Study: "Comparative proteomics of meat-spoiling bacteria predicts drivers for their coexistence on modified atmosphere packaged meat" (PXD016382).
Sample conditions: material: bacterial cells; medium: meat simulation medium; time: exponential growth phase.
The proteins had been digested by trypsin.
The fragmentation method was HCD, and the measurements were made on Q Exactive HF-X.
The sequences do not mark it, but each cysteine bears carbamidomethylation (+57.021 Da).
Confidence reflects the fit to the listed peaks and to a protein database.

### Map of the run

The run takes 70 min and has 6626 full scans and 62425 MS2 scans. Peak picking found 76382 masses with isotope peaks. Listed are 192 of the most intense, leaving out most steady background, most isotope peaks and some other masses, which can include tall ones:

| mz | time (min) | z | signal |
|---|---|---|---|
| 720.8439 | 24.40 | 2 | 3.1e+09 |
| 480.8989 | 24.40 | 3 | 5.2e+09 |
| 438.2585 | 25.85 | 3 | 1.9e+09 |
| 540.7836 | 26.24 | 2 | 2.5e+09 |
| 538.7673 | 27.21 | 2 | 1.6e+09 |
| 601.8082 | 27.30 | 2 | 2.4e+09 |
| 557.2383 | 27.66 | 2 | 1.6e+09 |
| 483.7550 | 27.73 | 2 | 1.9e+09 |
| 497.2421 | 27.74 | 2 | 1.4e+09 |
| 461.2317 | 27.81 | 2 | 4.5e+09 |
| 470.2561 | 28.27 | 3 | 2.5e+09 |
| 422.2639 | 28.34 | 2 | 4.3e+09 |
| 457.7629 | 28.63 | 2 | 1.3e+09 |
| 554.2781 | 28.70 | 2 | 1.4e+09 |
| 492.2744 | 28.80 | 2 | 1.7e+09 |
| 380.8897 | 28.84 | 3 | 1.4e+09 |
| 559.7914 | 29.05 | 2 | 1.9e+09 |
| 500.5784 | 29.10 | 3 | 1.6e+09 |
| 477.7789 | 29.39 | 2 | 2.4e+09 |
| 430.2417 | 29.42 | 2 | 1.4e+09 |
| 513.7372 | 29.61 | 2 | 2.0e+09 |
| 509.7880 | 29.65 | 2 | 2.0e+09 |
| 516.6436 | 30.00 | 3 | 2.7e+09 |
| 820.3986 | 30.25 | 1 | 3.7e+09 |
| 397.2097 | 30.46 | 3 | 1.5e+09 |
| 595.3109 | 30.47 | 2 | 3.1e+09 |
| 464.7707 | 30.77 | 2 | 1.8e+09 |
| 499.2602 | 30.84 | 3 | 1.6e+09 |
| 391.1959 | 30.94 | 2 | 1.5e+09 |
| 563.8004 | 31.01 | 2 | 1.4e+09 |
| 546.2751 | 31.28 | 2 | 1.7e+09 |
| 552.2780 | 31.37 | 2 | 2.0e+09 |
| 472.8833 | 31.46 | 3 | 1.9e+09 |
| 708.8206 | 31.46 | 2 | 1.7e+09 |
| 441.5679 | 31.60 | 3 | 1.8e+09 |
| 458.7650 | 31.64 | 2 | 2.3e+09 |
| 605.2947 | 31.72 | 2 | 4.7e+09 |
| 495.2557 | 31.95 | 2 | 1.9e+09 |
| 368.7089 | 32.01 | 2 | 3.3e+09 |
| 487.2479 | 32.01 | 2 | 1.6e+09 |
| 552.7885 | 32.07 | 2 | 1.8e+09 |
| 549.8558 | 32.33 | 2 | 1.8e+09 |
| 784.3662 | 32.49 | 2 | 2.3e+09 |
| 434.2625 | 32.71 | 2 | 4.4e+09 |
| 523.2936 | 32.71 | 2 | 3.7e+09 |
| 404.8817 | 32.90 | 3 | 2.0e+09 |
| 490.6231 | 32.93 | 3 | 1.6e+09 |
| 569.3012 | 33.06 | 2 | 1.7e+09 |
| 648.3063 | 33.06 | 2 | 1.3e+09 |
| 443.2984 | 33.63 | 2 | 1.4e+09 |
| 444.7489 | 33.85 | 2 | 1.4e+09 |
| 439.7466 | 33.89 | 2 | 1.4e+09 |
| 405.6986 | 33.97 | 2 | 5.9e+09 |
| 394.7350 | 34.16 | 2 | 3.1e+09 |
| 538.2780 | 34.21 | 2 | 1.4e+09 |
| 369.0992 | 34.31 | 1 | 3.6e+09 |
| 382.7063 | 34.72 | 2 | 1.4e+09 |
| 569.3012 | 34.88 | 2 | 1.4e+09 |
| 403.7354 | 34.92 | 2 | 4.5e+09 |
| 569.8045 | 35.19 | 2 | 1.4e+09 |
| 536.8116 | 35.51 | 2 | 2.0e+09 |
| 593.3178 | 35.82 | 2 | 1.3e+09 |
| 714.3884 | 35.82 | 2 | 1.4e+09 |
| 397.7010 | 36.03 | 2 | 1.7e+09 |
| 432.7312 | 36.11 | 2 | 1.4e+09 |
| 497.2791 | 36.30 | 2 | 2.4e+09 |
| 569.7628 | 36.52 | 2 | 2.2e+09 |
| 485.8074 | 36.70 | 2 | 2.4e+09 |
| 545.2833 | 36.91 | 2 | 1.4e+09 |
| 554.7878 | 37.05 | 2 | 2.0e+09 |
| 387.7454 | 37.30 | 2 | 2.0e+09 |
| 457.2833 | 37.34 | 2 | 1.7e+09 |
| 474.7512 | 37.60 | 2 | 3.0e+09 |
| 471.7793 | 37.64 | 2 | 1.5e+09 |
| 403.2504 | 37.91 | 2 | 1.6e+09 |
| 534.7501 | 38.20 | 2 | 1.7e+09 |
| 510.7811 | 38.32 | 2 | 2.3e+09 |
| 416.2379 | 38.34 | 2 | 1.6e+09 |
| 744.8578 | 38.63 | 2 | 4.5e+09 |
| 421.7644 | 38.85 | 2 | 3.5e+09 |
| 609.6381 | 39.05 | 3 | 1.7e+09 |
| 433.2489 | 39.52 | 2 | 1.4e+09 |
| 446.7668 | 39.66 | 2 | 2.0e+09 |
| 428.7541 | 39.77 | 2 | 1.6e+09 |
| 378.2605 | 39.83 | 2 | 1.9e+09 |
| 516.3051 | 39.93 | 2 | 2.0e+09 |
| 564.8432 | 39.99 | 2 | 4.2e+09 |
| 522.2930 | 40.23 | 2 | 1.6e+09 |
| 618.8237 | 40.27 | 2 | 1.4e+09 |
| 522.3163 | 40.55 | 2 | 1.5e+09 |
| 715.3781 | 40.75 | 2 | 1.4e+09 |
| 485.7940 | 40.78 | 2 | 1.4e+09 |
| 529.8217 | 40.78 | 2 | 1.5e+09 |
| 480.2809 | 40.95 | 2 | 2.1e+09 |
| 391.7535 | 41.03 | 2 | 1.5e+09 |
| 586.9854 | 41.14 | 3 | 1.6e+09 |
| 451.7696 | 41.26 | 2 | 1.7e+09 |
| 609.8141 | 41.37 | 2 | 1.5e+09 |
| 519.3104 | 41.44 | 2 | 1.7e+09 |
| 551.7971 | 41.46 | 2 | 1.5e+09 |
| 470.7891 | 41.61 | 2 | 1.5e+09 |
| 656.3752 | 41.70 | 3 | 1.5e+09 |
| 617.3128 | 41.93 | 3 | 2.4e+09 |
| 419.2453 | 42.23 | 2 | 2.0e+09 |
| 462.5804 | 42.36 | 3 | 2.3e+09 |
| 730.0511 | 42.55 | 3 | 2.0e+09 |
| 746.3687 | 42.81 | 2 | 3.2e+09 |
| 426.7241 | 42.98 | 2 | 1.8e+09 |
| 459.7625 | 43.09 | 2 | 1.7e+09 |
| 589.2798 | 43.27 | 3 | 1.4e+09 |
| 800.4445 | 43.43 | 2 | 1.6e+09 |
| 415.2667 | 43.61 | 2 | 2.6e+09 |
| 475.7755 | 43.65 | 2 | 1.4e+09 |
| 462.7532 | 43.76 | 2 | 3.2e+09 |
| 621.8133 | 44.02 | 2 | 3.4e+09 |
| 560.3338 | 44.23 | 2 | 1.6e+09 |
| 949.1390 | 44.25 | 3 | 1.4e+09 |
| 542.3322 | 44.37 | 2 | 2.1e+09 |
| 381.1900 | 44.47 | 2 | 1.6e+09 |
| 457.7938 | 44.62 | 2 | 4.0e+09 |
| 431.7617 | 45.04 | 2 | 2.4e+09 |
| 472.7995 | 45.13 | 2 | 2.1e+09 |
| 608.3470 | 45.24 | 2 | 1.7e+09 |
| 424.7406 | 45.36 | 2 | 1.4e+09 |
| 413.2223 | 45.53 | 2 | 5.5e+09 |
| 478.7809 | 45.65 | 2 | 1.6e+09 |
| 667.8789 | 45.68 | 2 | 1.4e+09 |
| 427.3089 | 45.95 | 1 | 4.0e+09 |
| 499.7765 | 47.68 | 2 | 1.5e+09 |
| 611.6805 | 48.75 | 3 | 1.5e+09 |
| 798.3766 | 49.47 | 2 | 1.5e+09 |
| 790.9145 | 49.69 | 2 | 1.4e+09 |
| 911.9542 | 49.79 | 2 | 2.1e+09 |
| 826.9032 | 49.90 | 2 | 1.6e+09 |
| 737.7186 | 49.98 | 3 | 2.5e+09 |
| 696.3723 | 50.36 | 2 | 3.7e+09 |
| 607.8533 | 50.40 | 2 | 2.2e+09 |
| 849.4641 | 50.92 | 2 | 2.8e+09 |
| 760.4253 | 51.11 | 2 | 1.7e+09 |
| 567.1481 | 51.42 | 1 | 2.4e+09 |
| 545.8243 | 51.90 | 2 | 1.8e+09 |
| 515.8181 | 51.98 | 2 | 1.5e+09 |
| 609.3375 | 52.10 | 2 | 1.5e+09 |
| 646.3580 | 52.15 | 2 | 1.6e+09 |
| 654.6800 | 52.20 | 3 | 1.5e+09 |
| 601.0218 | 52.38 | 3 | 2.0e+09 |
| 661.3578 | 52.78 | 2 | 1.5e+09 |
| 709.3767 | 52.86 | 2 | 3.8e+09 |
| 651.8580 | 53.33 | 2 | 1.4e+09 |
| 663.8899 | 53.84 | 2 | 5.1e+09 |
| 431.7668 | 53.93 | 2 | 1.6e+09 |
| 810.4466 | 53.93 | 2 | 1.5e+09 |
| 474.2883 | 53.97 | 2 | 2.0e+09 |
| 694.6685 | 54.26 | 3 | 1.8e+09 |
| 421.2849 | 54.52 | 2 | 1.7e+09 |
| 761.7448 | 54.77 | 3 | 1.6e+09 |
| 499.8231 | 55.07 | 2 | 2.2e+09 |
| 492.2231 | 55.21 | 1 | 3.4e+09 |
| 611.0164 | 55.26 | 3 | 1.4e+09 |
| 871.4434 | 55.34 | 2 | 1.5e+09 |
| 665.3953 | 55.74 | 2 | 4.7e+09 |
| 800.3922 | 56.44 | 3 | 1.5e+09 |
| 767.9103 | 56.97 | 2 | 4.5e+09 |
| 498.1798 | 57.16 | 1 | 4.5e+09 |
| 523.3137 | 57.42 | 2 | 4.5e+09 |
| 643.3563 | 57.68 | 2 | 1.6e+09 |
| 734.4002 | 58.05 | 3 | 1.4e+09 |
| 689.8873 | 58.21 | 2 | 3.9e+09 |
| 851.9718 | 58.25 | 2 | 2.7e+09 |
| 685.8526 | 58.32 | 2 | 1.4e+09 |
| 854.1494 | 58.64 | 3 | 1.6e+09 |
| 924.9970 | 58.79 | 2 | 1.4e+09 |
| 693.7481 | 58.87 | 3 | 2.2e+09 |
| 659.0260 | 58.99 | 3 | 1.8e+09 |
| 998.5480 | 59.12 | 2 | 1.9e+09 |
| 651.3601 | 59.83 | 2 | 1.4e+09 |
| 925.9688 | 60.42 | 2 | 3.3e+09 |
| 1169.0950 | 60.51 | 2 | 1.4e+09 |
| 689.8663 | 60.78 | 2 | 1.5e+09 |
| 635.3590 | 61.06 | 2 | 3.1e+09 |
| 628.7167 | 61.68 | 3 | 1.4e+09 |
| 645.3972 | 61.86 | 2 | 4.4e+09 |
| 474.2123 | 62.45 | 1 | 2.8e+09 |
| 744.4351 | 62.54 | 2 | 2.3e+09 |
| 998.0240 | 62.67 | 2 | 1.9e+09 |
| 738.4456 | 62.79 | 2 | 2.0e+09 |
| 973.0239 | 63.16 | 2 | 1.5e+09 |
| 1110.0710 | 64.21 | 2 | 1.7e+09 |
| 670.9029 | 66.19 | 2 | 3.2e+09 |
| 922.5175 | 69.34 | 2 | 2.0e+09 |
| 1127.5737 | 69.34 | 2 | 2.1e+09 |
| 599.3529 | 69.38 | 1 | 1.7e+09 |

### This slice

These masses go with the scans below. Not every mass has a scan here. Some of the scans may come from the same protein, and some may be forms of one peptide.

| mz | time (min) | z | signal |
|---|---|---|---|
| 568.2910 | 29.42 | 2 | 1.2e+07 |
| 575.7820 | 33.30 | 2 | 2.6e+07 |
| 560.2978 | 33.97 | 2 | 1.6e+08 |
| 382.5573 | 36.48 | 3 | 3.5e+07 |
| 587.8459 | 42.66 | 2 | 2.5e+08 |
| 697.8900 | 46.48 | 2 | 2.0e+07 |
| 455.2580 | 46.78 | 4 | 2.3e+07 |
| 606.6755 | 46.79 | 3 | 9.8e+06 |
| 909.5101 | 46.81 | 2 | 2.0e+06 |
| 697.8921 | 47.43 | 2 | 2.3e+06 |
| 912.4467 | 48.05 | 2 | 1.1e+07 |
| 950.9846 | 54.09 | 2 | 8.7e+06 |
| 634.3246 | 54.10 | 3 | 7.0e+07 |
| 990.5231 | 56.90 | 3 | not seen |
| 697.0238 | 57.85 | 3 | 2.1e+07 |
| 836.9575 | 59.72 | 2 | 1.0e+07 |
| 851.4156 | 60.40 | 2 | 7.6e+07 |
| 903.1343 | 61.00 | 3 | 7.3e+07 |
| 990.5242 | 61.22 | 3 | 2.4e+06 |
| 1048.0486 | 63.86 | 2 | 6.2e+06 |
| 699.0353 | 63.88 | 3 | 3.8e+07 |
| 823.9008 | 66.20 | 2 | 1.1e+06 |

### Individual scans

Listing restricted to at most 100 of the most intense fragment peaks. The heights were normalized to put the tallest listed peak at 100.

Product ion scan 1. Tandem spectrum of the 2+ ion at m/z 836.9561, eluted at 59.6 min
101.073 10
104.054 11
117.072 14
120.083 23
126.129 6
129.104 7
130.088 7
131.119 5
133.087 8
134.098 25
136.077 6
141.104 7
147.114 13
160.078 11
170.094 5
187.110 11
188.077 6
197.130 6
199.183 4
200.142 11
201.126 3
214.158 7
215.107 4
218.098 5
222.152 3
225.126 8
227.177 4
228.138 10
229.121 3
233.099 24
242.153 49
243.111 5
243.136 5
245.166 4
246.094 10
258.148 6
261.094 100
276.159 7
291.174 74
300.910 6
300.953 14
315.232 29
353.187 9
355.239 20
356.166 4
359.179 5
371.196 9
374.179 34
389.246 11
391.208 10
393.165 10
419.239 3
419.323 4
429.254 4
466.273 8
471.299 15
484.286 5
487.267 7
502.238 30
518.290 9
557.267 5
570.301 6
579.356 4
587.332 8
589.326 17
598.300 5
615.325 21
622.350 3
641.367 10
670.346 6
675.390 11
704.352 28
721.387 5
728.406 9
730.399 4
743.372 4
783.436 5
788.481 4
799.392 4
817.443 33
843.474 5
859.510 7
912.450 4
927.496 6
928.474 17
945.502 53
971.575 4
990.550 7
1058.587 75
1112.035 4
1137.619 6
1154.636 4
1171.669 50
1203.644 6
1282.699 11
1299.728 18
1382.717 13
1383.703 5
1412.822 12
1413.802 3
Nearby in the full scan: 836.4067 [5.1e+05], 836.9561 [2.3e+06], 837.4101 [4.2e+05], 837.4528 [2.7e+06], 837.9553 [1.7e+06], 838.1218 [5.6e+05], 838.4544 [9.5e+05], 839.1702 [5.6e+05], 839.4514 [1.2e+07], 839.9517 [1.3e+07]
Peak identities: 147.114 = y1 +K, 276.159 = y2 +E, 389.246 = y3 +L, 518.290 = y4 +E, 589.326 = y5 +A, 704.352 = y6 +D, 817.443 = y7 +I, 945.502 = y8 +Q, 1058.587 = y9 +L, 1171.669 = y10 +L, 1299.728 = y11 +Q, 1412.822 = y12 +I, 261.094 = b2 +ME, 374.179 = b3 +I, 502.238 = b4 +Q, 615.325 = b5 +L, 728.406 = b6 +L, 129.104 = y1-H2O, 130.088 = y1-NH3, 258.148 = y2-H2O, 927.496 = y8-H2O, 928.474 = y8-NH3, 1154.636 = y10-NH3, 1282.699 = y11-NH3, 641.367 = y11-H2O²⁺, 356.166 = b3-H2O, 598.300 = b5-NH3, 1137.619 = b10-H2O, 233.099 = a2, 587.332 = a5, 199.183 = int(LL-CO), 201.126 = int(ID-CO), 214.158 = int(IQ-CO), 225.126 = int(EI-H2O), 227.177 = int(LL), 229.121 = int(ID), 242.153 = int(IQ), 243.136 = int(EI), 353.187 = int(EIQ-H2O), 355.239 = int(IQL), 371.196 = int(EIQ), 484.286 = int(EIQL), 101.073 = Q immonium, 104.054 = M immonium
Top hit: MEIQLLQIDAELEK (confidence 99%)
Protein: Polyribonucleotide nucleotidyltransferase (pnp, A0AAW9JXG9)

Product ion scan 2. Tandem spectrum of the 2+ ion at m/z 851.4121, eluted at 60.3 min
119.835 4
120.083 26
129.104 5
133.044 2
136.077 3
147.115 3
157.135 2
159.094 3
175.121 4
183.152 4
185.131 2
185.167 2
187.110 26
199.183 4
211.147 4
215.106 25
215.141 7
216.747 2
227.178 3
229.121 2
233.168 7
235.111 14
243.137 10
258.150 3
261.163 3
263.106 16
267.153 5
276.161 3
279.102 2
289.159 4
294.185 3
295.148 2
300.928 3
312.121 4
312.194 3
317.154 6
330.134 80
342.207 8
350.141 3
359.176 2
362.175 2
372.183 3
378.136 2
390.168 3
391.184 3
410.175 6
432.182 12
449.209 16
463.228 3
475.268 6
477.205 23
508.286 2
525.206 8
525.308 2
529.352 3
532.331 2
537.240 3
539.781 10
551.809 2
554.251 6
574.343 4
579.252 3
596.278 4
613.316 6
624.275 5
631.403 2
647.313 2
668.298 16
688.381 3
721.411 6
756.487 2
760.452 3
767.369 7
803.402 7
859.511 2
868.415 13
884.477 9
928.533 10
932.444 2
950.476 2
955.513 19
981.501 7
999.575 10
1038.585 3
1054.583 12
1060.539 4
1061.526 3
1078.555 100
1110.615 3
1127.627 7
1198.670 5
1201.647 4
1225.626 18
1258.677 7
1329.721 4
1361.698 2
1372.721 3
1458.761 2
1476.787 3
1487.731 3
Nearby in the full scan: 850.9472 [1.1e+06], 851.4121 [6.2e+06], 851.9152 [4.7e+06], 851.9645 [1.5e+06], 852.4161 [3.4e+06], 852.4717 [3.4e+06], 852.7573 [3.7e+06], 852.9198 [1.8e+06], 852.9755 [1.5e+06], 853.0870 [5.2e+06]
Peak identities: 147.115 = y1 +K, 276.161 = y2 +E, 391.184 = y3 +D, 554.251 = y4 +Y, 668.298 = y5 +N, 767.369 = y6 +V, 868.415 = y7 +T, 981.501 = y8 +L, 1078.555 = y9 +P, 539.781 = y9²⁺, 1225.626 = y10 +F, 613.316 = y10²⁺, 1487.731 = y12 +DF, 215.106 = b2 +DV, 330.134 = b3 +D, 477.205 = b4 +F, 624.275 = b5 +F, 129.104 = y1-H2O, 258.150 = y2-H2O, 1060.539 = y9-H2O, 1061.526 = y9-NH3, 312.121 = b3-H2O, 187.110 = a2, 449.209 = a4, 596.278 = a5, 183.152 = int(PL-CO), 211.147 = int(PL), 215.141 = int(LT), 235.111 = int(DF-CO), 263.106 = int(DF), 267.153 = int(FF-CO), 279.102 = int(YD), 294.185 = int(PLT-H2O), 295.148 = int(FF), 312.194 = int(PLT), 362.175 = int(VDF), 410.175 = int(DFF), 525.308 = int(PLTVN), 120.083 = F immonium, 136.077 = Y immonium
Top hit: DVDFFPLTVNYDEK (confidence 99%)
Protein: Polyribonucleotide nucleotidyltransferase (pnp, A0AAW9JXG9)
Further peaks fit a co-eluting peptide: LLDYAQAGDNIGALLR, charge 2, m/z 851.97; its peaks: 175.121 = y1, 227.178 = b2, 342.207 = b3, 529.352 = y5, 756.487 = y7, 928.533 = y9, 999.575 = y10, 1127.627 = y11, 1198.670 = y12

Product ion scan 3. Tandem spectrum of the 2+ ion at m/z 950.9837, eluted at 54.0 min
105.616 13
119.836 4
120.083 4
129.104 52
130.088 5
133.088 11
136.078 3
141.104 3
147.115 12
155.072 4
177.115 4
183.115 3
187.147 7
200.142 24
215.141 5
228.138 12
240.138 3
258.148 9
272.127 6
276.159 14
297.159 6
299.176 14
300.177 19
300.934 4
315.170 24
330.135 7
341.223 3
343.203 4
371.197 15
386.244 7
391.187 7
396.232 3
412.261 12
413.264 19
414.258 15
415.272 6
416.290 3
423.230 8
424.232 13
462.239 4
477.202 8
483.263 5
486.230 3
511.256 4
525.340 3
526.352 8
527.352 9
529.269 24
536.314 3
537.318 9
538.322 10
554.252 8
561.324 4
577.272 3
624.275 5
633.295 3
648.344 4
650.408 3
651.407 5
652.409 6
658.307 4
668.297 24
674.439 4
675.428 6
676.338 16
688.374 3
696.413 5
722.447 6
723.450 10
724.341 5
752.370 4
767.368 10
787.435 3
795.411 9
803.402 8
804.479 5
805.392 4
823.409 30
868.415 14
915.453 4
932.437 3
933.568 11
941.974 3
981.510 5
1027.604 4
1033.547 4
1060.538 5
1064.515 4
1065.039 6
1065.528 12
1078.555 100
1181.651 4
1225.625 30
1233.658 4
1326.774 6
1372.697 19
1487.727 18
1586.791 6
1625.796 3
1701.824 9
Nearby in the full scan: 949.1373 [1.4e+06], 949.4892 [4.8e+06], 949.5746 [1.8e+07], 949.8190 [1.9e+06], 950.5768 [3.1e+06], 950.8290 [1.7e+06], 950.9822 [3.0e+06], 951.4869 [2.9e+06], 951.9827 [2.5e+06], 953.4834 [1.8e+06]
Against scan 2, this peptide measures about 199.14 Da heavier. The peaks in common include scan 2's y4, y5, y6, y7, y8, y9, y10 and y12. Shifted by that mass: that scan's b3 to 529.269 (b5 here), b4 to 676.338 (b6 here), b5 to 823.409 (b7 here).
Peak identities: 147.115 = y1 +K, 276.159 = y2 +E, 391.187 = y3 +D, 554.252 = y4 +Y, 668.297 = y5 +N, 767.368 = y6 +V, 868.415 = y7 +T, 981.510 = y8 +L, 1078.555 = y9 +P, 1225.625 = y10 +F, 1372.697 = y11 +F, 1487.727 = y12 +D, 1586.791 = y13 +V, 1701.824 = y14 +D, 200.142 = b2 +AK, 315.170 = b3 +D, 529.269 = b5 +VD, 676.338 = b6 +F, 823.409 = b7 +F, 1033.547 = b9 +PL, 1233.658 = b11 +TV, 1625.796 = b14 +NYD, 129.104 = y1-H2O, 130.088 = y1-NH3, 258.148 = y2-H2O, 1060.538 = y9-H2O, 183.115 = b2-NH3, 297.159 = b3-H2O, 396.232 = b4-H2O, 511.256 = b5-H2O, 805.392 = b7-H2O, 648.344 = a6, 795.411 = a7, 941.974 = prec-H2O²⁺, 187.147 = int(LT-CO), 215.141 = int(LT), 330.135 = int(DVD), 343.203 = int(KDV), 477.202 = int(DVDF), 688.374 = int(PLTVNY), 120.083 = F immonium, 136.078 = Y immonium
Top hit: AKDVDFFPLTVNYDEK (confidence 99%)
Protein: Polyribonucleotide nucleotidyltransferase (pnp, A0AAW9JXG9)

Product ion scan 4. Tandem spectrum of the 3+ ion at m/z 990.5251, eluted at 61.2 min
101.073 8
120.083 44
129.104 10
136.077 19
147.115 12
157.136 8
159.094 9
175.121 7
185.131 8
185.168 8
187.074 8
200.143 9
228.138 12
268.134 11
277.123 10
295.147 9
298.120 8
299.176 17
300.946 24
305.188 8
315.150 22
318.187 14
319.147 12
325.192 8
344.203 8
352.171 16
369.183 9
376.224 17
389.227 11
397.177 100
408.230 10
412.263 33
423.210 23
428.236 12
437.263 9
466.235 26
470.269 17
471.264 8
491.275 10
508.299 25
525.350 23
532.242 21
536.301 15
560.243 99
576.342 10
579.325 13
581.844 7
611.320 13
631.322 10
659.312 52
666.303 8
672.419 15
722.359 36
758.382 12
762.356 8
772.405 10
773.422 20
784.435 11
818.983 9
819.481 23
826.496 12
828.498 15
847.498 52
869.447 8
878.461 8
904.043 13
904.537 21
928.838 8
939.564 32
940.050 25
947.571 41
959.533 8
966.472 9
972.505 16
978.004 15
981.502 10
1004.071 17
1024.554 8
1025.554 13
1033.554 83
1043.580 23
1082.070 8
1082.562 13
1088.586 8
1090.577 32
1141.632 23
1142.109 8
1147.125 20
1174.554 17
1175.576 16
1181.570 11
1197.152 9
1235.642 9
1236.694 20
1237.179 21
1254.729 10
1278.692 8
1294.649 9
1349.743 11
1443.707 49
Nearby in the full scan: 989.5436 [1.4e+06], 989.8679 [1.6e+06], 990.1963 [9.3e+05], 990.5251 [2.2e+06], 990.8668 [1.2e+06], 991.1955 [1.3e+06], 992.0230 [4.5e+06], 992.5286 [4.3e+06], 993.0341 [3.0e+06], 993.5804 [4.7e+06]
Peak identities: 147.115 = y1 +K, 305.188 = y3 +GT, 376.224 = y4 +A, 576.342 = y6 +TV, 826.496 = y8 +HL, 939.564 = y9 +I, 1141.632 = y11 +SD, 1254.729 = y12 +L, 1033.554 = y19²⁺, 1090.577 = y20²⁺ +N, 1147.125 = y21²⁺ +I, 129.104 = y1-H2O, 1236.694 = y12-H2O, 869.447 = y16-NH3²⁺, 1024.554 = y19-H2O²⁺, 1082.070 = y20-NH3²⁺, 268.134 = b3-H2O, 397.177 = b4-H2O, 560.243 = b5-H2O, 659.312 = b6-H2O, 772.405 = b7-H2O, 228.138 = int(VAG), 325.192 = int(INP), 101.073 = Q immonium, 136.077 = Y immonium, 1082.562 = y20-NH3²⁺+i
Top hit: IN(deam)GEYVINPTIEQNELSDIHLTVAGTK (confidence 75%); alternatively INGEYVINPTIEQNELSDIHLTVAGTK at M+1 (confidence 15%)
Protein: Polyribonucleotide nucleotidyltransferase (pnp, A0AAW9JXG9)

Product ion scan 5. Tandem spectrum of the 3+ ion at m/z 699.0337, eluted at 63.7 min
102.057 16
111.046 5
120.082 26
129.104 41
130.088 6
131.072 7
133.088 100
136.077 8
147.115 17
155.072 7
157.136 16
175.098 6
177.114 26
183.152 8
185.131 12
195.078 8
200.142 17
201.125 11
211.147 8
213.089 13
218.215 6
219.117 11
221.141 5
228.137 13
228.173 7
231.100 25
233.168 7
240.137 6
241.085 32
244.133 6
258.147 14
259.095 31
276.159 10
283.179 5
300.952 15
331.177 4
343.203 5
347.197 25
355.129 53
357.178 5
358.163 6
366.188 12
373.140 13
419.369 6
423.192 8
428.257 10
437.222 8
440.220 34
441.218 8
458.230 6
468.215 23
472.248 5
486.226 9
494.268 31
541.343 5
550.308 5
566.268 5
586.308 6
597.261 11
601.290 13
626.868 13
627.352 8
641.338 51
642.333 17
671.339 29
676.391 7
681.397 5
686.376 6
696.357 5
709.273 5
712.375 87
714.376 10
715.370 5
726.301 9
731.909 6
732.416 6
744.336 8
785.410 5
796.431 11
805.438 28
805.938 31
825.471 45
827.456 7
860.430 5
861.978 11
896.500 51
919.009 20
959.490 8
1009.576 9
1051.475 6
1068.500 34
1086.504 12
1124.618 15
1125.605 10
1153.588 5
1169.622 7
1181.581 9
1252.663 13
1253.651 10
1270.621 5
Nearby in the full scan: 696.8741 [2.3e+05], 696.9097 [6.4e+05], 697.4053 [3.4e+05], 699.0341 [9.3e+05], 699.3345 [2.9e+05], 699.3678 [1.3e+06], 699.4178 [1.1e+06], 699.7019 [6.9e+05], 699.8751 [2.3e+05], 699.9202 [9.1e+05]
Peak identities: 147.115 = y1 +K, 276.159 = y2 +E, 347.197 = y3 +A, 494.268 = y4 +F, 641.338 = y5 +F, 712.375 = y6 +A, 896.500 = y8 +AI, 1009.576 = y9 +I, 1124.618 = y10 +D, 676.391 = y12²⁺ +VK, 805.438 = y14²⁺ +EE, 861.978 = y15²⁺ +I, 919.009 = y16²⁺ +N, 259.095 = b2 +EE, 373.140 = b3 +N, 486.226 = b4 +I, 1086.504 = b9, 1270.621 = b11 +IA, 129.104 = y1-H2O, 130.088 = y1-NH3, 258.147 = y2-H2O, 731.909 = y13-H2O²⁺, 796.431 = y14-H2O²⁺, 241.085 = b2-H2O, 355.129 = b3-H2O, 468.215 = b4-H2O, 597.261 = b5-H2O, 726.301 = b6-H2O, 1068.500 = b9-H2O, 1181.581 = b10-H2O, 102.057 = a1, 231.100 = a2, 458.230 = a4, 157.136 = int(IA-CO), 185.131 = int(IA), 200.142 = int(NI-CO), 219.117 = int(AF), 228.137 = int(NI), 228.173 = int(VK), 244.133 = int(KD), 343.203 = int(VKD), 358.163 = int(EEV), 366.188 = int(AFF), 428.257 = int(KDIA), 437.222 = int(AFFA), 472.248 = int(EVKD), 120.082 = F immonium, 732.416 = y13-H2O²⁺+i, 805.938 = y14²⁺+i
Top hit: EENIEEVKDIAIAFFAEK (confidence 99%)
Protein: Polyribonucleotide nucleotidyltransferase (pnp, A0AAW9JXG9)

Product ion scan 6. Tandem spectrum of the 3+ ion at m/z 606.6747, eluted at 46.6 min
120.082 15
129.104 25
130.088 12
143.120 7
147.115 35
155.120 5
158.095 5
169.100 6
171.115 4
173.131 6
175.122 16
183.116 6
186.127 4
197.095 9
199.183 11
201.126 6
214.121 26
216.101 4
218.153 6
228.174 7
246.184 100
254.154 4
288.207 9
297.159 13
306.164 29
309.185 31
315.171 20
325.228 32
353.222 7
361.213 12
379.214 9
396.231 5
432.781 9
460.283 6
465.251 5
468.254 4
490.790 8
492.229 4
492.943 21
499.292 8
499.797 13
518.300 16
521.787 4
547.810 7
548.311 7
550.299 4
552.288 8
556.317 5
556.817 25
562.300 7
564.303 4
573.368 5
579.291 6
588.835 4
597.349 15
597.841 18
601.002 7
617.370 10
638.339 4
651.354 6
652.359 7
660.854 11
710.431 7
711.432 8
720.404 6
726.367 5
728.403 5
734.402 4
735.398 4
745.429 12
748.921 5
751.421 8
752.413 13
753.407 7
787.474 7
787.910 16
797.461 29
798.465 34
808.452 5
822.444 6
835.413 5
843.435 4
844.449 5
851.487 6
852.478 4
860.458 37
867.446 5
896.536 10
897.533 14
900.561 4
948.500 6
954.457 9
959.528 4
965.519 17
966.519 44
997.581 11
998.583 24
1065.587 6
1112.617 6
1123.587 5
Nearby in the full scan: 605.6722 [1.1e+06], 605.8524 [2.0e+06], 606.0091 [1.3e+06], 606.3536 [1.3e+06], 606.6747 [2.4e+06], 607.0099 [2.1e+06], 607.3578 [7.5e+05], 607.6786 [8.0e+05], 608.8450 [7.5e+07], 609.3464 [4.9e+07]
Peak identities: 175.122 = y1 +R, 379.214 = y3 +GF, 579.291 = y5 +AE, 726.367 = y6 +F, 954.457 = y8 +PM, 660.854 = y11²⁺ +PIR, 492.943 = y12³⁺ +R, 432.781 = b7²⁺, 720.404 = b12²⁺, 748.921 = b13²⁺ +G, 822.444 = b14²⁺ +F, 158.095 = y1-NH3, 787.910 = y13-NH3²⁺, 844.449 = y14-NH3²⁺, 199.183 = a2, 601.002 = prec-NH3³⁺, 120.082 = F immonium
Top hit: LIDRPIRPMFAEGFR (confidence 90%)
Protein: Polyribonucleotide nucleotidyltransferase (pnp, A0AAW9JXG9)

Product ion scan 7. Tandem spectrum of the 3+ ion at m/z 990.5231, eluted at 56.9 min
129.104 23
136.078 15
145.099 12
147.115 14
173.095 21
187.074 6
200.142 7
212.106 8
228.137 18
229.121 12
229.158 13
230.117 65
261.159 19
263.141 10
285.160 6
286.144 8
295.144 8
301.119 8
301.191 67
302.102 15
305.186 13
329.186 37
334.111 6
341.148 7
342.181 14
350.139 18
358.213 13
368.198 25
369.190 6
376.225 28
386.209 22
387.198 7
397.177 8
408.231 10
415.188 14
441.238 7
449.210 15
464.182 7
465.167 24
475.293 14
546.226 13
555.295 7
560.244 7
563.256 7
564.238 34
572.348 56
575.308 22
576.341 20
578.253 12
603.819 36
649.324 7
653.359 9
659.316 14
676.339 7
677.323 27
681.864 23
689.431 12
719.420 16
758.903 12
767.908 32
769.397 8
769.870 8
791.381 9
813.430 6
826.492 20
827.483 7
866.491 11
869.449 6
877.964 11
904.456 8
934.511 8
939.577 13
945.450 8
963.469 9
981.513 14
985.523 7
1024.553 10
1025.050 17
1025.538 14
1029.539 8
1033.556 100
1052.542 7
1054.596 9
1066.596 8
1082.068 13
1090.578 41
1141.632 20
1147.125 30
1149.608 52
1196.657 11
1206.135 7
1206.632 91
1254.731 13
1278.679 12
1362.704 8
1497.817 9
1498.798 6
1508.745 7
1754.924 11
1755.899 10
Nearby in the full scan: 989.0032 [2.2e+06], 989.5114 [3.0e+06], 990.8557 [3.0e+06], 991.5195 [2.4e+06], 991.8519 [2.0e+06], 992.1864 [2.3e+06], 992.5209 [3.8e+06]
Peak identities: 147.115 = y1 +K, 305.186 = y3 +GT, 376.225 = y4 +A, 475.293 = y5 +V, 576.341 = y6 +T, 689.431 = y7 +L, 826.492 = y8 +H, 939.577 = y9 +I, 1054.596 = y10 +D, 1141.632 = y11 +S, 1254.731 = y12 +L, 1497.817 = y14 +NE, 813.430 = y15²⁺ +Q, 1754.924 = y16 +E, 877.964 = y16²⁺, 934.511 = y17²⁺ +I, 1033.556 = y19²⁺ +PT, 1090.578 = y20²⁺ +N, 1147.125 = y21²⁺ +I, 1196.657 = y22²⁺ +V, 229.121 = b2 +IN(deam), 286.144 = b3 +G, 415.188 = b4 +E, 578.253 = b5 +Y, 677.323 = b6 +V, 904.456 = b8 +IN, 129.104 = y1-H2O, 358.213 = y4-H2O, 869.449 = y16-NH3²⁺, 1024.553 = y19-H2O²⁺, 1025.050 = y19-NH3²⁺, 1082.068 = y20-NH3²⁺, 1362.704 = y25-NH3²⁺, 397.177 = b4-H2O, 560.244 = b5-H2O, 659.316 = b6-H2O, 649.324 = a6, 212.106 = int(AGT-H2O), 228.137 = int(VAG), 230.117 = int(AGT), 302.102 = int(N(deam)GE), 329.186 = int(TVAG), 350.139 = int(GEY), 441.238 = int(PTIE), 449.210 = int(GEYV), 465.167 = int(N(deam)GEY), 136.078 = Y immonium
Top hit: IN(deam)GEYVINPTIEQNELSDIHLTVAGTK (confidence 90%)
Protein: Polyribonucleotide nucleotidyltransferase (pnp, A0AAW9JXG9)

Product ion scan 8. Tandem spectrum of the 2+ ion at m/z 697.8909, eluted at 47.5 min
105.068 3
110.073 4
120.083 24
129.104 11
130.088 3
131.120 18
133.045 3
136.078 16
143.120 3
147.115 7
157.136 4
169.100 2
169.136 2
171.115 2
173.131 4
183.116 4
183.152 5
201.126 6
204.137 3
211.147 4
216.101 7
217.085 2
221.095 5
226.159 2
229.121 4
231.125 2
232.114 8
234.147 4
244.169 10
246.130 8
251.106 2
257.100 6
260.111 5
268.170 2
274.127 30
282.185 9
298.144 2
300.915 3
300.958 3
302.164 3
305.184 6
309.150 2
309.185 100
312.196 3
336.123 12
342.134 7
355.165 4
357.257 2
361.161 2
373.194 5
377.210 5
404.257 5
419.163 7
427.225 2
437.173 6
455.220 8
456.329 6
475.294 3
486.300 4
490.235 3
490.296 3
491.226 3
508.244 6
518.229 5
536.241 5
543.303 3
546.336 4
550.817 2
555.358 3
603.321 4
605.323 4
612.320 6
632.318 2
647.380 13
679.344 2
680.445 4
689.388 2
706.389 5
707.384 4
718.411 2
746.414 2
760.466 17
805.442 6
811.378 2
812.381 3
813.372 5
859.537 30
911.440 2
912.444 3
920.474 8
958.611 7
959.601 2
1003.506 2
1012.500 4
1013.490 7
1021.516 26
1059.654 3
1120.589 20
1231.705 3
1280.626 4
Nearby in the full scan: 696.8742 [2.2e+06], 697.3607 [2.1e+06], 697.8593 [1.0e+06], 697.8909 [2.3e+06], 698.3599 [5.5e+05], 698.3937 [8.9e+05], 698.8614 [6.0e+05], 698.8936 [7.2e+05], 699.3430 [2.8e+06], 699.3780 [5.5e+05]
Peak identities: 147.115 = y1 +K, 234.147 = y2 +S, 305.184 = y3 +A, 404.257 = y4 +V, 475.294 = y5 +A, 546.336 = y6 +A, 647.380 = y7 +T, 760.466 = y8 +L, 859.537 = y9 +V, 958.611 = y10 +V, 1059.654 = y11 +T, 1231.705 = y13 +GD, 221.095 = b2 +YG, 336.123 = b3 +D, 437.173 = b4 +T, 536.241 = b5 +V, 129.104 = y1-H2O, 130.088 = y1-NH3, 419.163 = b4-H2O, 518.229 = b5-H2O, 508.244 = a5, 136.078 = Y immonium
Top hit: YGDTVVLTAAVASK (confidence 99%)
Protein: Polyribonucleotide nucleotidyltransferase (pnp, A0AAW9JXG9)

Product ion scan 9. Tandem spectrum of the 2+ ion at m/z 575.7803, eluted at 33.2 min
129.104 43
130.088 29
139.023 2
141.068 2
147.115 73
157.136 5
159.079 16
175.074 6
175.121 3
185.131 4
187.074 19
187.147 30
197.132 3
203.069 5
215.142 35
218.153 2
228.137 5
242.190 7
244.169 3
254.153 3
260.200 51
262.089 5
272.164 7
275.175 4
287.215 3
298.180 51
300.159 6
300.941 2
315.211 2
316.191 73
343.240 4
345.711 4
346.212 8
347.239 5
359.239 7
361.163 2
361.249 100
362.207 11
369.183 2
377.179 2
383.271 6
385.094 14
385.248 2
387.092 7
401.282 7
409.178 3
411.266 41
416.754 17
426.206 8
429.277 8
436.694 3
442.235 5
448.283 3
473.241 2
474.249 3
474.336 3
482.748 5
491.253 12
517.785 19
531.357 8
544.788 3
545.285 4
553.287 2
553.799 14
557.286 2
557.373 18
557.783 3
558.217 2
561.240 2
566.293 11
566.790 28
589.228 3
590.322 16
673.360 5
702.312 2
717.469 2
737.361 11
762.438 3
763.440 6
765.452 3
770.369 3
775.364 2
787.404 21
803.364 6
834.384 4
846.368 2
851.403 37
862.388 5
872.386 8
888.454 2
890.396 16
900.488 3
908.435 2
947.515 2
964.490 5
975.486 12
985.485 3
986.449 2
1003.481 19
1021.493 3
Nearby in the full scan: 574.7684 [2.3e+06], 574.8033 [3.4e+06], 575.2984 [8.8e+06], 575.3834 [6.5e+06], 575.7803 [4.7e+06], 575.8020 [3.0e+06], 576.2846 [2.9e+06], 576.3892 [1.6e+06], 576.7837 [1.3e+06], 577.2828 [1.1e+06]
Peak identities: 147.115 = y1 +K, 218.153 = y2 +A, 275.175 = y3 +G, 362.207 = y4 +S, 491.253 = y5 +E, 590.322 = y6 +V, 737.361 = y7 +M(ox), 369.183 = y7²⁺, 851.403 = y8 +N, 426.206 = y8²⁺, 964.490 = y9 +I, 482.748 = y9²⁺, 187.074 = b2 +DA, 300.159 = b3 +I, 561.240 = b5 +NM(ox), 129.104 = y1-H2O, 130.088 = y1-NH3, 473.241 = y5-H2O, 673.360 = y7-CH4SO, 787.404 = y8-CH4SO, 834.384 = y8-NH3, 900.488 = y9-CH4SO, 159.079 = a2, 272.164 = a3
Top hit: DAINM(ox)VESGAK (confidence 99%)
Protein: Polyribonucleotide nucleotidyltransferase (pnp, A0AAW9JXG9)
Further peaks fit a co-eluting peptide: DSDDRLTSLK, charge 2, m/z 575.30; its peaks: 203.069 = b2, 260.200 = y2, 448.283 = y4, 589.228 = b5, 702.312 = b6, 717.469 = y6, 803.364 = b7, 890.396 = b8, 1003.481 = b9

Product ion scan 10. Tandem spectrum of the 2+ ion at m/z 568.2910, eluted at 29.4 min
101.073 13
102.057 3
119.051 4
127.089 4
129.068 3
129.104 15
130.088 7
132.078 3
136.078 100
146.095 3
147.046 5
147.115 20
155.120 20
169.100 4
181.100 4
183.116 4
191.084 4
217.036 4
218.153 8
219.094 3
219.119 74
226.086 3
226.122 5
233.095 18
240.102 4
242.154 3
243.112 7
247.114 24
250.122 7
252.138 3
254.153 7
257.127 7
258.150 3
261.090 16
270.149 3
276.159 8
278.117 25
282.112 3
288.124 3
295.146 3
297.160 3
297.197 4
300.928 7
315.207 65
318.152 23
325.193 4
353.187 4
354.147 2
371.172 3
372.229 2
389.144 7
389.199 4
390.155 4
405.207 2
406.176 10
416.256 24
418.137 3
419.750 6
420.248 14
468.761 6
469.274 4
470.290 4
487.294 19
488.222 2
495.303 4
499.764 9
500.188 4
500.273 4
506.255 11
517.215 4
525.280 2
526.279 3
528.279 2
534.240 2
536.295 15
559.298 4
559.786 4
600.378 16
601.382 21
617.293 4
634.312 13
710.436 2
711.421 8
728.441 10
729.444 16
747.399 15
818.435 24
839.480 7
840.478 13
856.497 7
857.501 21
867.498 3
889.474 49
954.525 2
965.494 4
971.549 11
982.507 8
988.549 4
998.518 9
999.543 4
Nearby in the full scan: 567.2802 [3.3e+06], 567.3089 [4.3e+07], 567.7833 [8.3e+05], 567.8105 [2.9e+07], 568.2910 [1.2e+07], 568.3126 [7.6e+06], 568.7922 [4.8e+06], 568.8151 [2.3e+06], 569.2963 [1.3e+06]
Peak identities: 147.115 = y1 +K, 276.159 = y2 +E, 405.207 = y3 +E, 506.255 = y4 +T, 634.312 = y5 +Q, 747.399 = y6 +I, 818.435 = y7 +A, 889.474 = y8 +A, 988.549 = y9 +V, 247.114 = b2 +M(ox)V, 318.152 = b3 +A, 129.104 = y1-H2O, 130.088 = y1-NH3, 258.150 = y2-H2O, 183.116 = b2-CH4SO, 254.153 = b3-CH4SO, 325.193 = b4-CH4SO, 219.119 = a2, 536.295 = prec-CH4SO²⁺, 559.786 = prec-NH3²⁺, 242.154 = int(VAA), 101.073 = Q immonium, 102.057 = E immonium
Top hit: M(ox)VAAIQTEEK (confidence 90%)
Protein: Polyribonucleotide nucleotidyltransferase (pnp, A0AAW9JXG9)

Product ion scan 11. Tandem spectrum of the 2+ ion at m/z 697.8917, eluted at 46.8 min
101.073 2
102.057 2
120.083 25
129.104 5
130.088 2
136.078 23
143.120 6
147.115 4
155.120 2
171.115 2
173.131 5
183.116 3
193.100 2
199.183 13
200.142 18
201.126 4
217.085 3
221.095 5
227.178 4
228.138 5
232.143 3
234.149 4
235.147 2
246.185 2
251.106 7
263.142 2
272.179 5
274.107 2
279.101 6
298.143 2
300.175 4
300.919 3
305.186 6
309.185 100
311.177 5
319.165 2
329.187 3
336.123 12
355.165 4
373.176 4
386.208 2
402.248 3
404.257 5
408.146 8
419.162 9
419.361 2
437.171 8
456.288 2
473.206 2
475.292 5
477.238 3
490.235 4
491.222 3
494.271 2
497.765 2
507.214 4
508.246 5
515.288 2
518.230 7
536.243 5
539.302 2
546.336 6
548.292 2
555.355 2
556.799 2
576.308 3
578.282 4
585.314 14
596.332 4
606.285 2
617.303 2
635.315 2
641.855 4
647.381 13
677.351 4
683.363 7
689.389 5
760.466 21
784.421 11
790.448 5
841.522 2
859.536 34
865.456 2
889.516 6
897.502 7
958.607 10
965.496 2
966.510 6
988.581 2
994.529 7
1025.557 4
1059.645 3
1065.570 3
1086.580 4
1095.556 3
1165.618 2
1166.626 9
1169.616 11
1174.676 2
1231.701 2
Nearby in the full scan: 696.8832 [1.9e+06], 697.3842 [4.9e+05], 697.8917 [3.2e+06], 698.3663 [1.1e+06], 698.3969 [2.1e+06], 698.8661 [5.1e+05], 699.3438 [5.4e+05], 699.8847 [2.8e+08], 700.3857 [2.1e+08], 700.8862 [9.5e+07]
The same precursor as scan 8. Shared peaks include scan 8's y5, y6, y7, y8, y9, y10, y11 and y13.
Peak identities: 147.115 = y1 +K, 234.149 = y2 +S, 305.186 = y3 +A, 404.257 = y4 +V, 475.292 = y5 +A, 546.336 = y6 +A, 647.381 = y7 +T, 760.466 = y8 +L, 859.536 = y9 +V, 958.607 = y10 +V, 1059.645 = y11 +T, 1174.676 = y12 +D, 1231.701 = y13 +G, 221.095 = b2 +YG, 336.123 = b3 +D, 437.171 = b4 +T, 536.243 = b5 +V, 635.315 = b6 +V, 129.104 = y1-H2O, 130.088 = y1-NH3, 841.522 = y9-H2O, 419.162 = b4-H2O, 518.230 = b5-H2O, 617.303 = b6-H2O, 193.100 = a2, 508.246 = a5, 274.107 = int(GDT), 329.187 = int(AVAS), 373.176 = int(GDTV), 136.078 = Y immonium
Top hit: YGDTVVLTAAVASK (confidence 99%)
Protein: Polyribonucleotide nucleotidyltransferase (pnp, A0AAW9JXG9)

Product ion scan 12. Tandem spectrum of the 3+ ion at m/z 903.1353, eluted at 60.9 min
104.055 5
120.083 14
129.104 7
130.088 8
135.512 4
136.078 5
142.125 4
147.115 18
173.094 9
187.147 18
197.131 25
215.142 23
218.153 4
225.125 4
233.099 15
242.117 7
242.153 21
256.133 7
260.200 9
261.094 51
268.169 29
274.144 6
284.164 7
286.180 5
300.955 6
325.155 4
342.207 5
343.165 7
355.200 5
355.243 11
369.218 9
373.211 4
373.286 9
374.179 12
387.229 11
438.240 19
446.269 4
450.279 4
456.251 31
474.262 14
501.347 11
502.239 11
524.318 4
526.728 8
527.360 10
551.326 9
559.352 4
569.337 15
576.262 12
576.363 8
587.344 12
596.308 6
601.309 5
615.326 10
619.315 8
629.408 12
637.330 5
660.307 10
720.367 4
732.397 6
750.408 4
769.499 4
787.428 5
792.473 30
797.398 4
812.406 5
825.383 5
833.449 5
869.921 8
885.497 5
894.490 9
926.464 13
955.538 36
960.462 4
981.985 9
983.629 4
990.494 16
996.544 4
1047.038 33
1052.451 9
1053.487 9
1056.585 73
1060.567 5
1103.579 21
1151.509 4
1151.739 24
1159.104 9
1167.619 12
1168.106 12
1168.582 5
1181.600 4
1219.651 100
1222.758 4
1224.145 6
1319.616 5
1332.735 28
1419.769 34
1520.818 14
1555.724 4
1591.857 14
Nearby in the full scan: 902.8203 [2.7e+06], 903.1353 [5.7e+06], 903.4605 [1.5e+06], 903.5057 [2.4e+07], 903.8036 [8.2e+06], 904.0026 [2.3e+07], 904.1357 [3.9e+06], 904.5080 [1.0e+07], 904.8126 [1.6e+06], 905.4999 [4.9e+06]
Compared with scan 1, this peptide measures about 1034.49 Da heavier. Shared peaks include scan 1's b2, b3, b4, b5 and y1.
Peak identities: 147.115 = y1 +K, 218.153 = y2 +A, 596.308 = y5 +SYQ, 825.383 = y7 +ND, 1181.600 = y10 +KEV, 812.406 = y14²⁺, 869.921 = y15²⁺ +D, 926.464 = y16²⁺ +I, 990.494 = y17²⁺ +Q, 1047.038 = y18²⁺ +L, 1103.579 = y19²⁺ +L, 1167.619 = y20²⁺ +Q, 1224.145 = y21²⁺ +I, 261.094 = b2 +ME, 374.179 = b3 +I, 502.239 = b4 +Q, 615.326 = b5 +L, 129.104 = y1-H2O, 130.088 = y1-NH3, 981.985 = y17-NH3²⁺, 1159.104 = y20-NH3²⁺, 233.099 = a2, 325.155 = int(EVN-H2O), 343.165 = int(EVN), 104.055 = M immonium, 136.078 = Y immonium
Top hit: MEIQLLQIDAELEKEVNDSYQAK (confidence 99%)
Protein: Polyribonucleotide nucleotidyltransferase (pnp, A0AAW9JXG9)
Further peaks fit a co-eluting peptide: ITATSLYTYYQQLIK, charge 2, m/z 903.50; its peaks: 215.142 = b2, 260.200 = y2, 286.180 = b3, 373.286 = y3, 387.229 = b4, 474.262 = b5, 501.347 = y4, 587.344 = b6, 629.408 = y5, 750.408 = b7, 792.473 = y6, 955.538 = y7, 1056.585 = y8, 1219.651 = y9, 1332.735 = y10, 1419.769 = y11, 1520.818 = y12, 1591.857 = y13

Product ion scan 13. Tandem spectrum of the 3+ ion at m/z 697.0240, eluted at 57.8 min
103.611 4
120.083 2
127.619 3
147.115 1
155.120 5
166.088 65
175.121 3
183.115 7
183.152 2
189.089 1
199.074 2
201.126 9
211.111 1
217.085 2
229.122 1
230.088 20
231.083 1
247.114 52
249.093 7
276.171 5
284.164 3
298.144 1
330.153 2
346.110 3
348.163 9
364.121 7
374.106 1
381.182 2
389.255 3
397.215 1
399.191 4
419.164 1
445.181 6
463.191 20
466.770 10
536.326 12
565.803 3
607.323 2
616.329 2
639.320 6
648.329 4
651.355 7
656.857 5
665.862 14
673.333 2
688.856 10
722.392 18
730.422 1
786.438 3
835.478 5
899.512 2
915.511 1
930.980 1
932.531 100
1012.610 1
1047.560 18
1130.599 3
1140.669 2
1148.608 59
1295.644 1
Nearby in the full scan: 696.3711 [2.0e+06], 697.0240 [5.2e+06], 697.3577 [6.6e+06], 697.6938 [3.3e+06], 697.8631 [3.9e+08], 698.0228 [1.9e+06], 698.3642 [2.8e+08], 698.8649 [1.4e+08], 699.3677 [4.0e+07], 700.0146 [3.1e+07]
Peak identities: 147.115 = y1 +K, 786.438 = y7, 1012.610 = y9 +LL, 1140.669 = y11 +GA, 930.980 = y17²⁺, 229.122 = b2 +EV, 211.111 = b2-H2O, 298.144 = b3-H2O, 201.126 = a2, 120.083 = F immonium
Top hit: EVSEEDM(ox)LGALLFGHNAIK (confidence 45%); alternatively EVSEEDM(ox)LGALIFGHNAIK (confidence 45%)
Protein: Polyribonucleotide nucleotidyltransferase (pnp, A0AAW9JXG9)
Further peaks fit a co-eluting peptide: VM(ox)TDPIADFLTR, charge 2, m/z 697.86; its peaks: 175.121 = y1, 247.114 = b2, 276.171 = y2, 348.163 = b3, 389.255 = y3, 463.191 = b4, 536.326 = y4, 651.355 = y5, 673.333 = b6, 722.392 = y6, 835.478 = y7, 932.531 = y8, 1047.560 = y9, 1148.608 = y10, 1295.644 = y11

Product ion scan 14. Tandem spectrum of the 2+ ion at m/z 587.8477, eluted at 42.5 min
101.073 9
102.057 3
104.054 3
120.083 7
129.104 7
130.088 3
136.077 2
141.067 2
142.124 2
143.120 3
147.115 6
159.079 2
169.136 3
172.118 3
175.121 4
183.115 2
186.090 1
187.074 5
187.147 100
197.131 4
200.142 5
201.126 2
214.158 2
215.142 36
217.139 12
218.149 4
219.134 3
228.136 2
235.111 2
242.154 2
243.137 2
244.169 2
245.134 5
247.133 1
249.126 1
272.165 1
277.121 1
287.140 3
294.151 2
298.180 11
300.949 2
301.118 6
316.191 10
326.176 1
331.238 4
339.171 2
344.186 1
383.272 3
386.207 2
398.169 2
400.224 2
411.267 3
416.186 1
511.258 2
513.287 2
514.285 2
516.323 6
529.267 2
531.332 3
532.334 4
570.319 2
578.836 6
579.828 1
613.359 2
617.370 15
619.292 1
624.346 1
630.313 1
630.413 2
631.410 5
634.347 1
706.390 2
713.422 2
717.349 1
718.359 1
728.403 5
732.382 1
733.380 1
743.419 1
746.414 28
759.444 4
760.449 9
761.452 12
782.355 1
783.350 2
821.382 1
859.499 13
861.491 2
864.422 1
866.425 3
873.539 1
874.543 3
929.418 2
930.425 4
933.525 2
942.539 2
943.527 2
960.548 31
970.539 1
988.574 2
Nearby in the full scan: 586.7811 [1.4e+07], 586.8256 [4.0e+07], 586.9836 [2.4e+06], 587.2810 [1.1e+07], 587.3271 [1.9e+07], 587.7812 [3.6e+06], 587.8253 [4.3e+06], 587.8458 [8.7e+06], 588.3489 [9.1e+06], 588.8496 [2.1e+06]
Peak identities: 147.115 = y1 +K, 331.238 = y3 +LA, 516.323 = y5 +GQ, 617.370 = y6 +T, 746.414 = y7 +E, 859.499 = y8 +I, 960.548 = y9 +T, 215.142 = b2 +TL, 316.191 = b3 +T, 129.104 = y1-H2O, 130.088 = y1-NH3, 200.142 = y2-H2O, 201.126 = y2-NH3, 728.403 = y7-H2O, 942.539 = y9-H2O, 943.527 = y9-NH3, 197.131 = b2-H2O, 298.180 = b3-H2O, 411.267 = b4-H2O, 187.147 = a2, 578.836 = prec-H2O²⁺, 141.067 = int(TG-H2O), 159.079 = int(TG), 186.090 = int(GQ), 214.158 = int(QL-CO), 242.154 = int(QL), 243.137 = int(IE), 287.140 = int(TGQ), 326.176 = int(TIE-H2O), 344.186 = int(TIE), 400.224 = int(TGQL), 416.186 = int(ETGQ), 101.073 = Q immonium, 102.057 = E immonium
Top hit: TLTIETGQLAK (confidence 99%)
Protein: Polyribonucleotide nucleotidyltransferase (pnp, A0AAW9JXG9)

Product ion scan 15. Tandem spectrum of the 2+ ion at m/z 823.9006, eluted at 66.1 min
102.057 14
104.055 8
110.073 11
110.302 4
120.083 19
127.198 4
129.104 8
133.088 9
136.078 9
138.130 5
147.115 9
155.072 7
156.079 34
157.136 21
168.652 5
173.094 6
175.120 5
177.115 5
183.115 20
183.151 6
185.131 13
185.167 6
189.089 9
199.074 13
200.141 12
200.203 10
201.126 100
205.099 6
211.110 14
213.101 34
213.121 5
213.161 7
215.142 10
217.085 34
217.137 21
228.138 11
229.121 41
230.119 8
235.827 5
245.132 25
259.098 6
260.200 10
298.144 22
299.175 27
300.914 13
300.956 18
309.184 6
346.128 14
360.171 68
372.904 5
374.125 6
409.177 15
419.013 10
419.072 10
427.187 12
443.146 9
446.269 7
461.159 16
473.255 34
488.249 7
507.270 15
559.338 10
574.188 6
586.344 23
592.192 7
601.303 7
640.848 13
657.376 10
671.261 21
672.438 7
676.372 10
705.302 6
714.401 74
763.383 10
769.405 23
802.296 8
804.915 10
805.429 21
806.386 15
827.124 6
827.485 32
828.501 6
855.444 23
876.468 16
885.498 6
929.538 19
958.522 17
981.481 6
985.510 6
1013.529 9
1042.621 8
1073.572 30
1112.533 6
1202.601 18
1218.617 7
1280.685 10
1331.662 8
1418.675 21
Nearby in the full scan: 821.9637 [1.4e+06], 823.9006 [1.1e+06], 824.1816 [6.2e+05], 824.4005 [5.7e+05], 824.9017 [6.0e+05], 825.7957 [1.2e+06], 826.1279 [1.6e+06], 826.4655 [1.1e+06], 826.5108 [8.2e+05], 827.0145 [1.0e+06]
Peak identities: 156.079 = y1 +H, 213.101 = y2 +G, 360.171 = y3 +F, 473.255 = y4 +L, 586.344 = y5 +L, 657.376 = y6 +A, 714.401 = y7 +G, 827.485 = y8 +L, 958.522 = y9 +M, 1073.572 = y10 +D, 1202.601 = y11 +E, 1331.662 = y12 +E, 1418.675 = y13 +S, 229.121 = b2 +EV, 211.110 = b2-H2O, 298.144 = b3-H2O, 427.187 = b4-H2O, 671.261 = b6-H2O, 802.296 = b7-H2O, 102.057 = a1, 201.126 = a2, 157.136 = int(AL-CO), 185.131 = int(AL), 189.089 = int(SE-CO), 199.074 = int(SE-H2O), 205.099 = int(FG), 217.085 = int(SE), 346.128 = int(SEE), 374.125 = int(EED), 461.159 = int(SEED), 104.055 = M immonium, 110.073 = H immonium, 120.083 = F immonium
Top hit: EVSEEDMLGALLFGH (confidence 50%); alternatively EVSEEDMLGALIFGH (confidence 50%)
Protein: Polyribonucleotide nucleotidyltransferase (pnp, A0AAW9JXG9)

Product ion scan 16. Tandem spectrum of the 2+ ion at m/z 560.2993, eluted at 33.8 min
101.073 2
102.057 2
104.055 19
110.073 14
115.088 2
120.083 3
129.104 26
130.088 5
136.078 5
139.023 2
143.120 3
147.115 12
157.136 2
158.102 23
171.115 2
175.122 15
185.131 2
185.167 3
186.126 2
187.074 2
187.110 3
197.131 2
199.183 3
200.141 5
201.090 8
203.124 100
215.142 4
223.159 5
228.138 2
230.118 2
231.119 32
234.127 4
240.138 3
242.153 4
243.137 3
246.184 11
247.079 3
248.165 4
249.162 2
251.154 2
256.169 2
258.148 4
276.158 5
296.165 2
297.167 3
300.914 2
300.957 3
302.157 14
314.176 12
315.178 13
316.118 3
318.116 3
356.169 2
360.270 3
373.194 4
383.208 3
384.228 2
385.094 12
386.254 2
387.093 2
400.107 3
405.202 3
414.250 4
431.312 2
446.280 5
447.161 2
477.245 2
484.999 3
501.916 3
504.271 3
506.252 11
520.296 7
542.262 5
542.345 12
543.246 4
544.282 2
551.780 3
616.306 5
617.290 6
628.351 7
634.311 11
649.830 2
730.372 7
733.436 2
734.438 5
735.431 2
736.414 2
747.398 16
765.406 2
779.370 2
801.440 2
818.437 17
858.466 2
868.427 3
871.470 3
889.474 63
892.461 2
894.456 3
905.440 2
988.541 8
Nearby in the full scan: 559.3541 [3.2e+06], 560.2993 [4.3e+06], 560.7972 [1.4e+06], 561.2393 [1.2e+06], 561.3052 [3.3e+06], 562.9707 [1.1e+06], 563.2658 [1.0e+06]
Relative to scan 10, this peptide measures about 15.98 Da lighter. Shared peaks include scan 10's y2, y3, y4, y5, y6, y7, y8 and y9.
Peak identities: 147.115 = y1 +K, 276.158 = y2 +E, 405.202 = y3 +E, 506.252 = y4 +T, 634.311 = y5 +Q, 747.398 = y6 +I, 818.437 = y7 +A, 889.474 = y8 +A, 988.541 = y9 +V, 231.119 = b2 +MV, 302.157 = b3 +A, 373.194 = b4 +A, 129.104 = y1-H2O, 130.088 = y1-NH3, 258.148 = y2-H2O, 616.306 = y5-H2O, 617.290 = y5-NH3, 730.372 = y6-NH3, 871.470 = y8-H2O, 203.124 = a2, 551.780 = prec-NH3²⁺, 143.120 = int(VA-CO), 157.136 = int(AI-CO), 171.115 = int(VA), 185.131 = int(AI), 230.118 = int(QT), 242.153 = int(IQ), 256.169 = int(AAI), 384.228 = int(AAIQ), 101.073 = Q immonium, 102.057 = E immonium, 104.055 = M immonium
Top hit: MVAAIQTEEK (confidence 99%)
Protein: Polyribonucleotide nucleotidyltransferase (pnp, A0AAW9JXG9)

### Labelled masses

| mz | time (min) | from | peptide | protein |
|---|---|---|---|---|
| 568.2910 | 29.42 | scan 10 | M(ox)VAAIQTEEK | pnp |
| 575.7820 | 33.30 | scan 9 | DAINM(ox)VESGAK | pnp |
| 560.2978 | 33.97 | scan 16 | MVAAIQTEEK | pnp |
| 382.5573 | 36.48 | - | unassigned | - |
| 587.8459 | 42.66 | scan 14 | TLTIETGQLAK | pnp |
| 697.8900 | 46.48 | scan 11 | YGDTVVLTAAVASK | pnp |
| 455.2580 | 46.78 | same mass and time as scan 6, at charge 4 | LIDRPIRPMFAEGFR | pnp |
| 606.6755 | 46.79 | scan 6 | LIDRPIRPMFAEGFR | pnp |
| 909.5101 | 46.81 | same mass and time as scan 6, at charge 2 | LIDRPIRPMFAEGFR | pnp |
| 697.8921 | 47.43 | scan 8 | YGDTVVLTAAVASK | pnp |
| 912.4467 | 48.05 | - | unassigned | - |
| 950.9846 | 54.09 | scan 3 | AKDVDFFPLTVNYDEK | pnp |
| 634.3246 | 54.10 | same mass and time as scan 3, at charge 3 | AKDVDFFPLTVNYDEK | pnp |
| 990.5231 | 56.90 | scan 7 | IN(deam)GEYVINPTIEQNELSDIHLTVAGTK | pnp |
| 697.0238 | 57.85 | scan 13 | EVSEEDM(ox)LGALLFGHNAIK (I or L uncertain) | pnp |
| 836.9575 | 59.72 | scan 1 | MEIQLLQIDAELEK | pnp |
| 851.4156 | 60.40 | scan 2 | DVDFFPLTVNYDEK | pnp |
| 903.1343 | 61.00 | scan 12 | MEIQLLQIDAELEKEVNDSYQAK | pnp |
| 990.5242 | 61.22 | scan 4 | IN(deam)GEYVINPTIEQNELSDIHLTVAGTK (uncertain) | pnp |
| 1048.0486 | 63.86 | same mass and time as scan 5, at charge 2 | EENIEEVKDIAIAFFAEK | pnp |
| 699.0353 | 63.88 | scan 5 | EENIEEVKDIAIAFFAEK | pnp |
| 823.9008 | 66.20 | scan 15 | EVSEEDMLGALLFGH (I or L uncertain) | pnp |

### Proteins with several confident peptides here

- Scans 1, 2, 3, 4, 5, 6, 7, 8, 9, 10, 11, 12, 13, 14, 15 and 16: 13 peptides of Polyribonucleotide nucleotidyltransferase (pnp, A0AAW9JXG9). These scans cover residues 15-25, 35-48, 50-65, 93-107, 156-212, 230-262 and 266-283 of its 704 residues.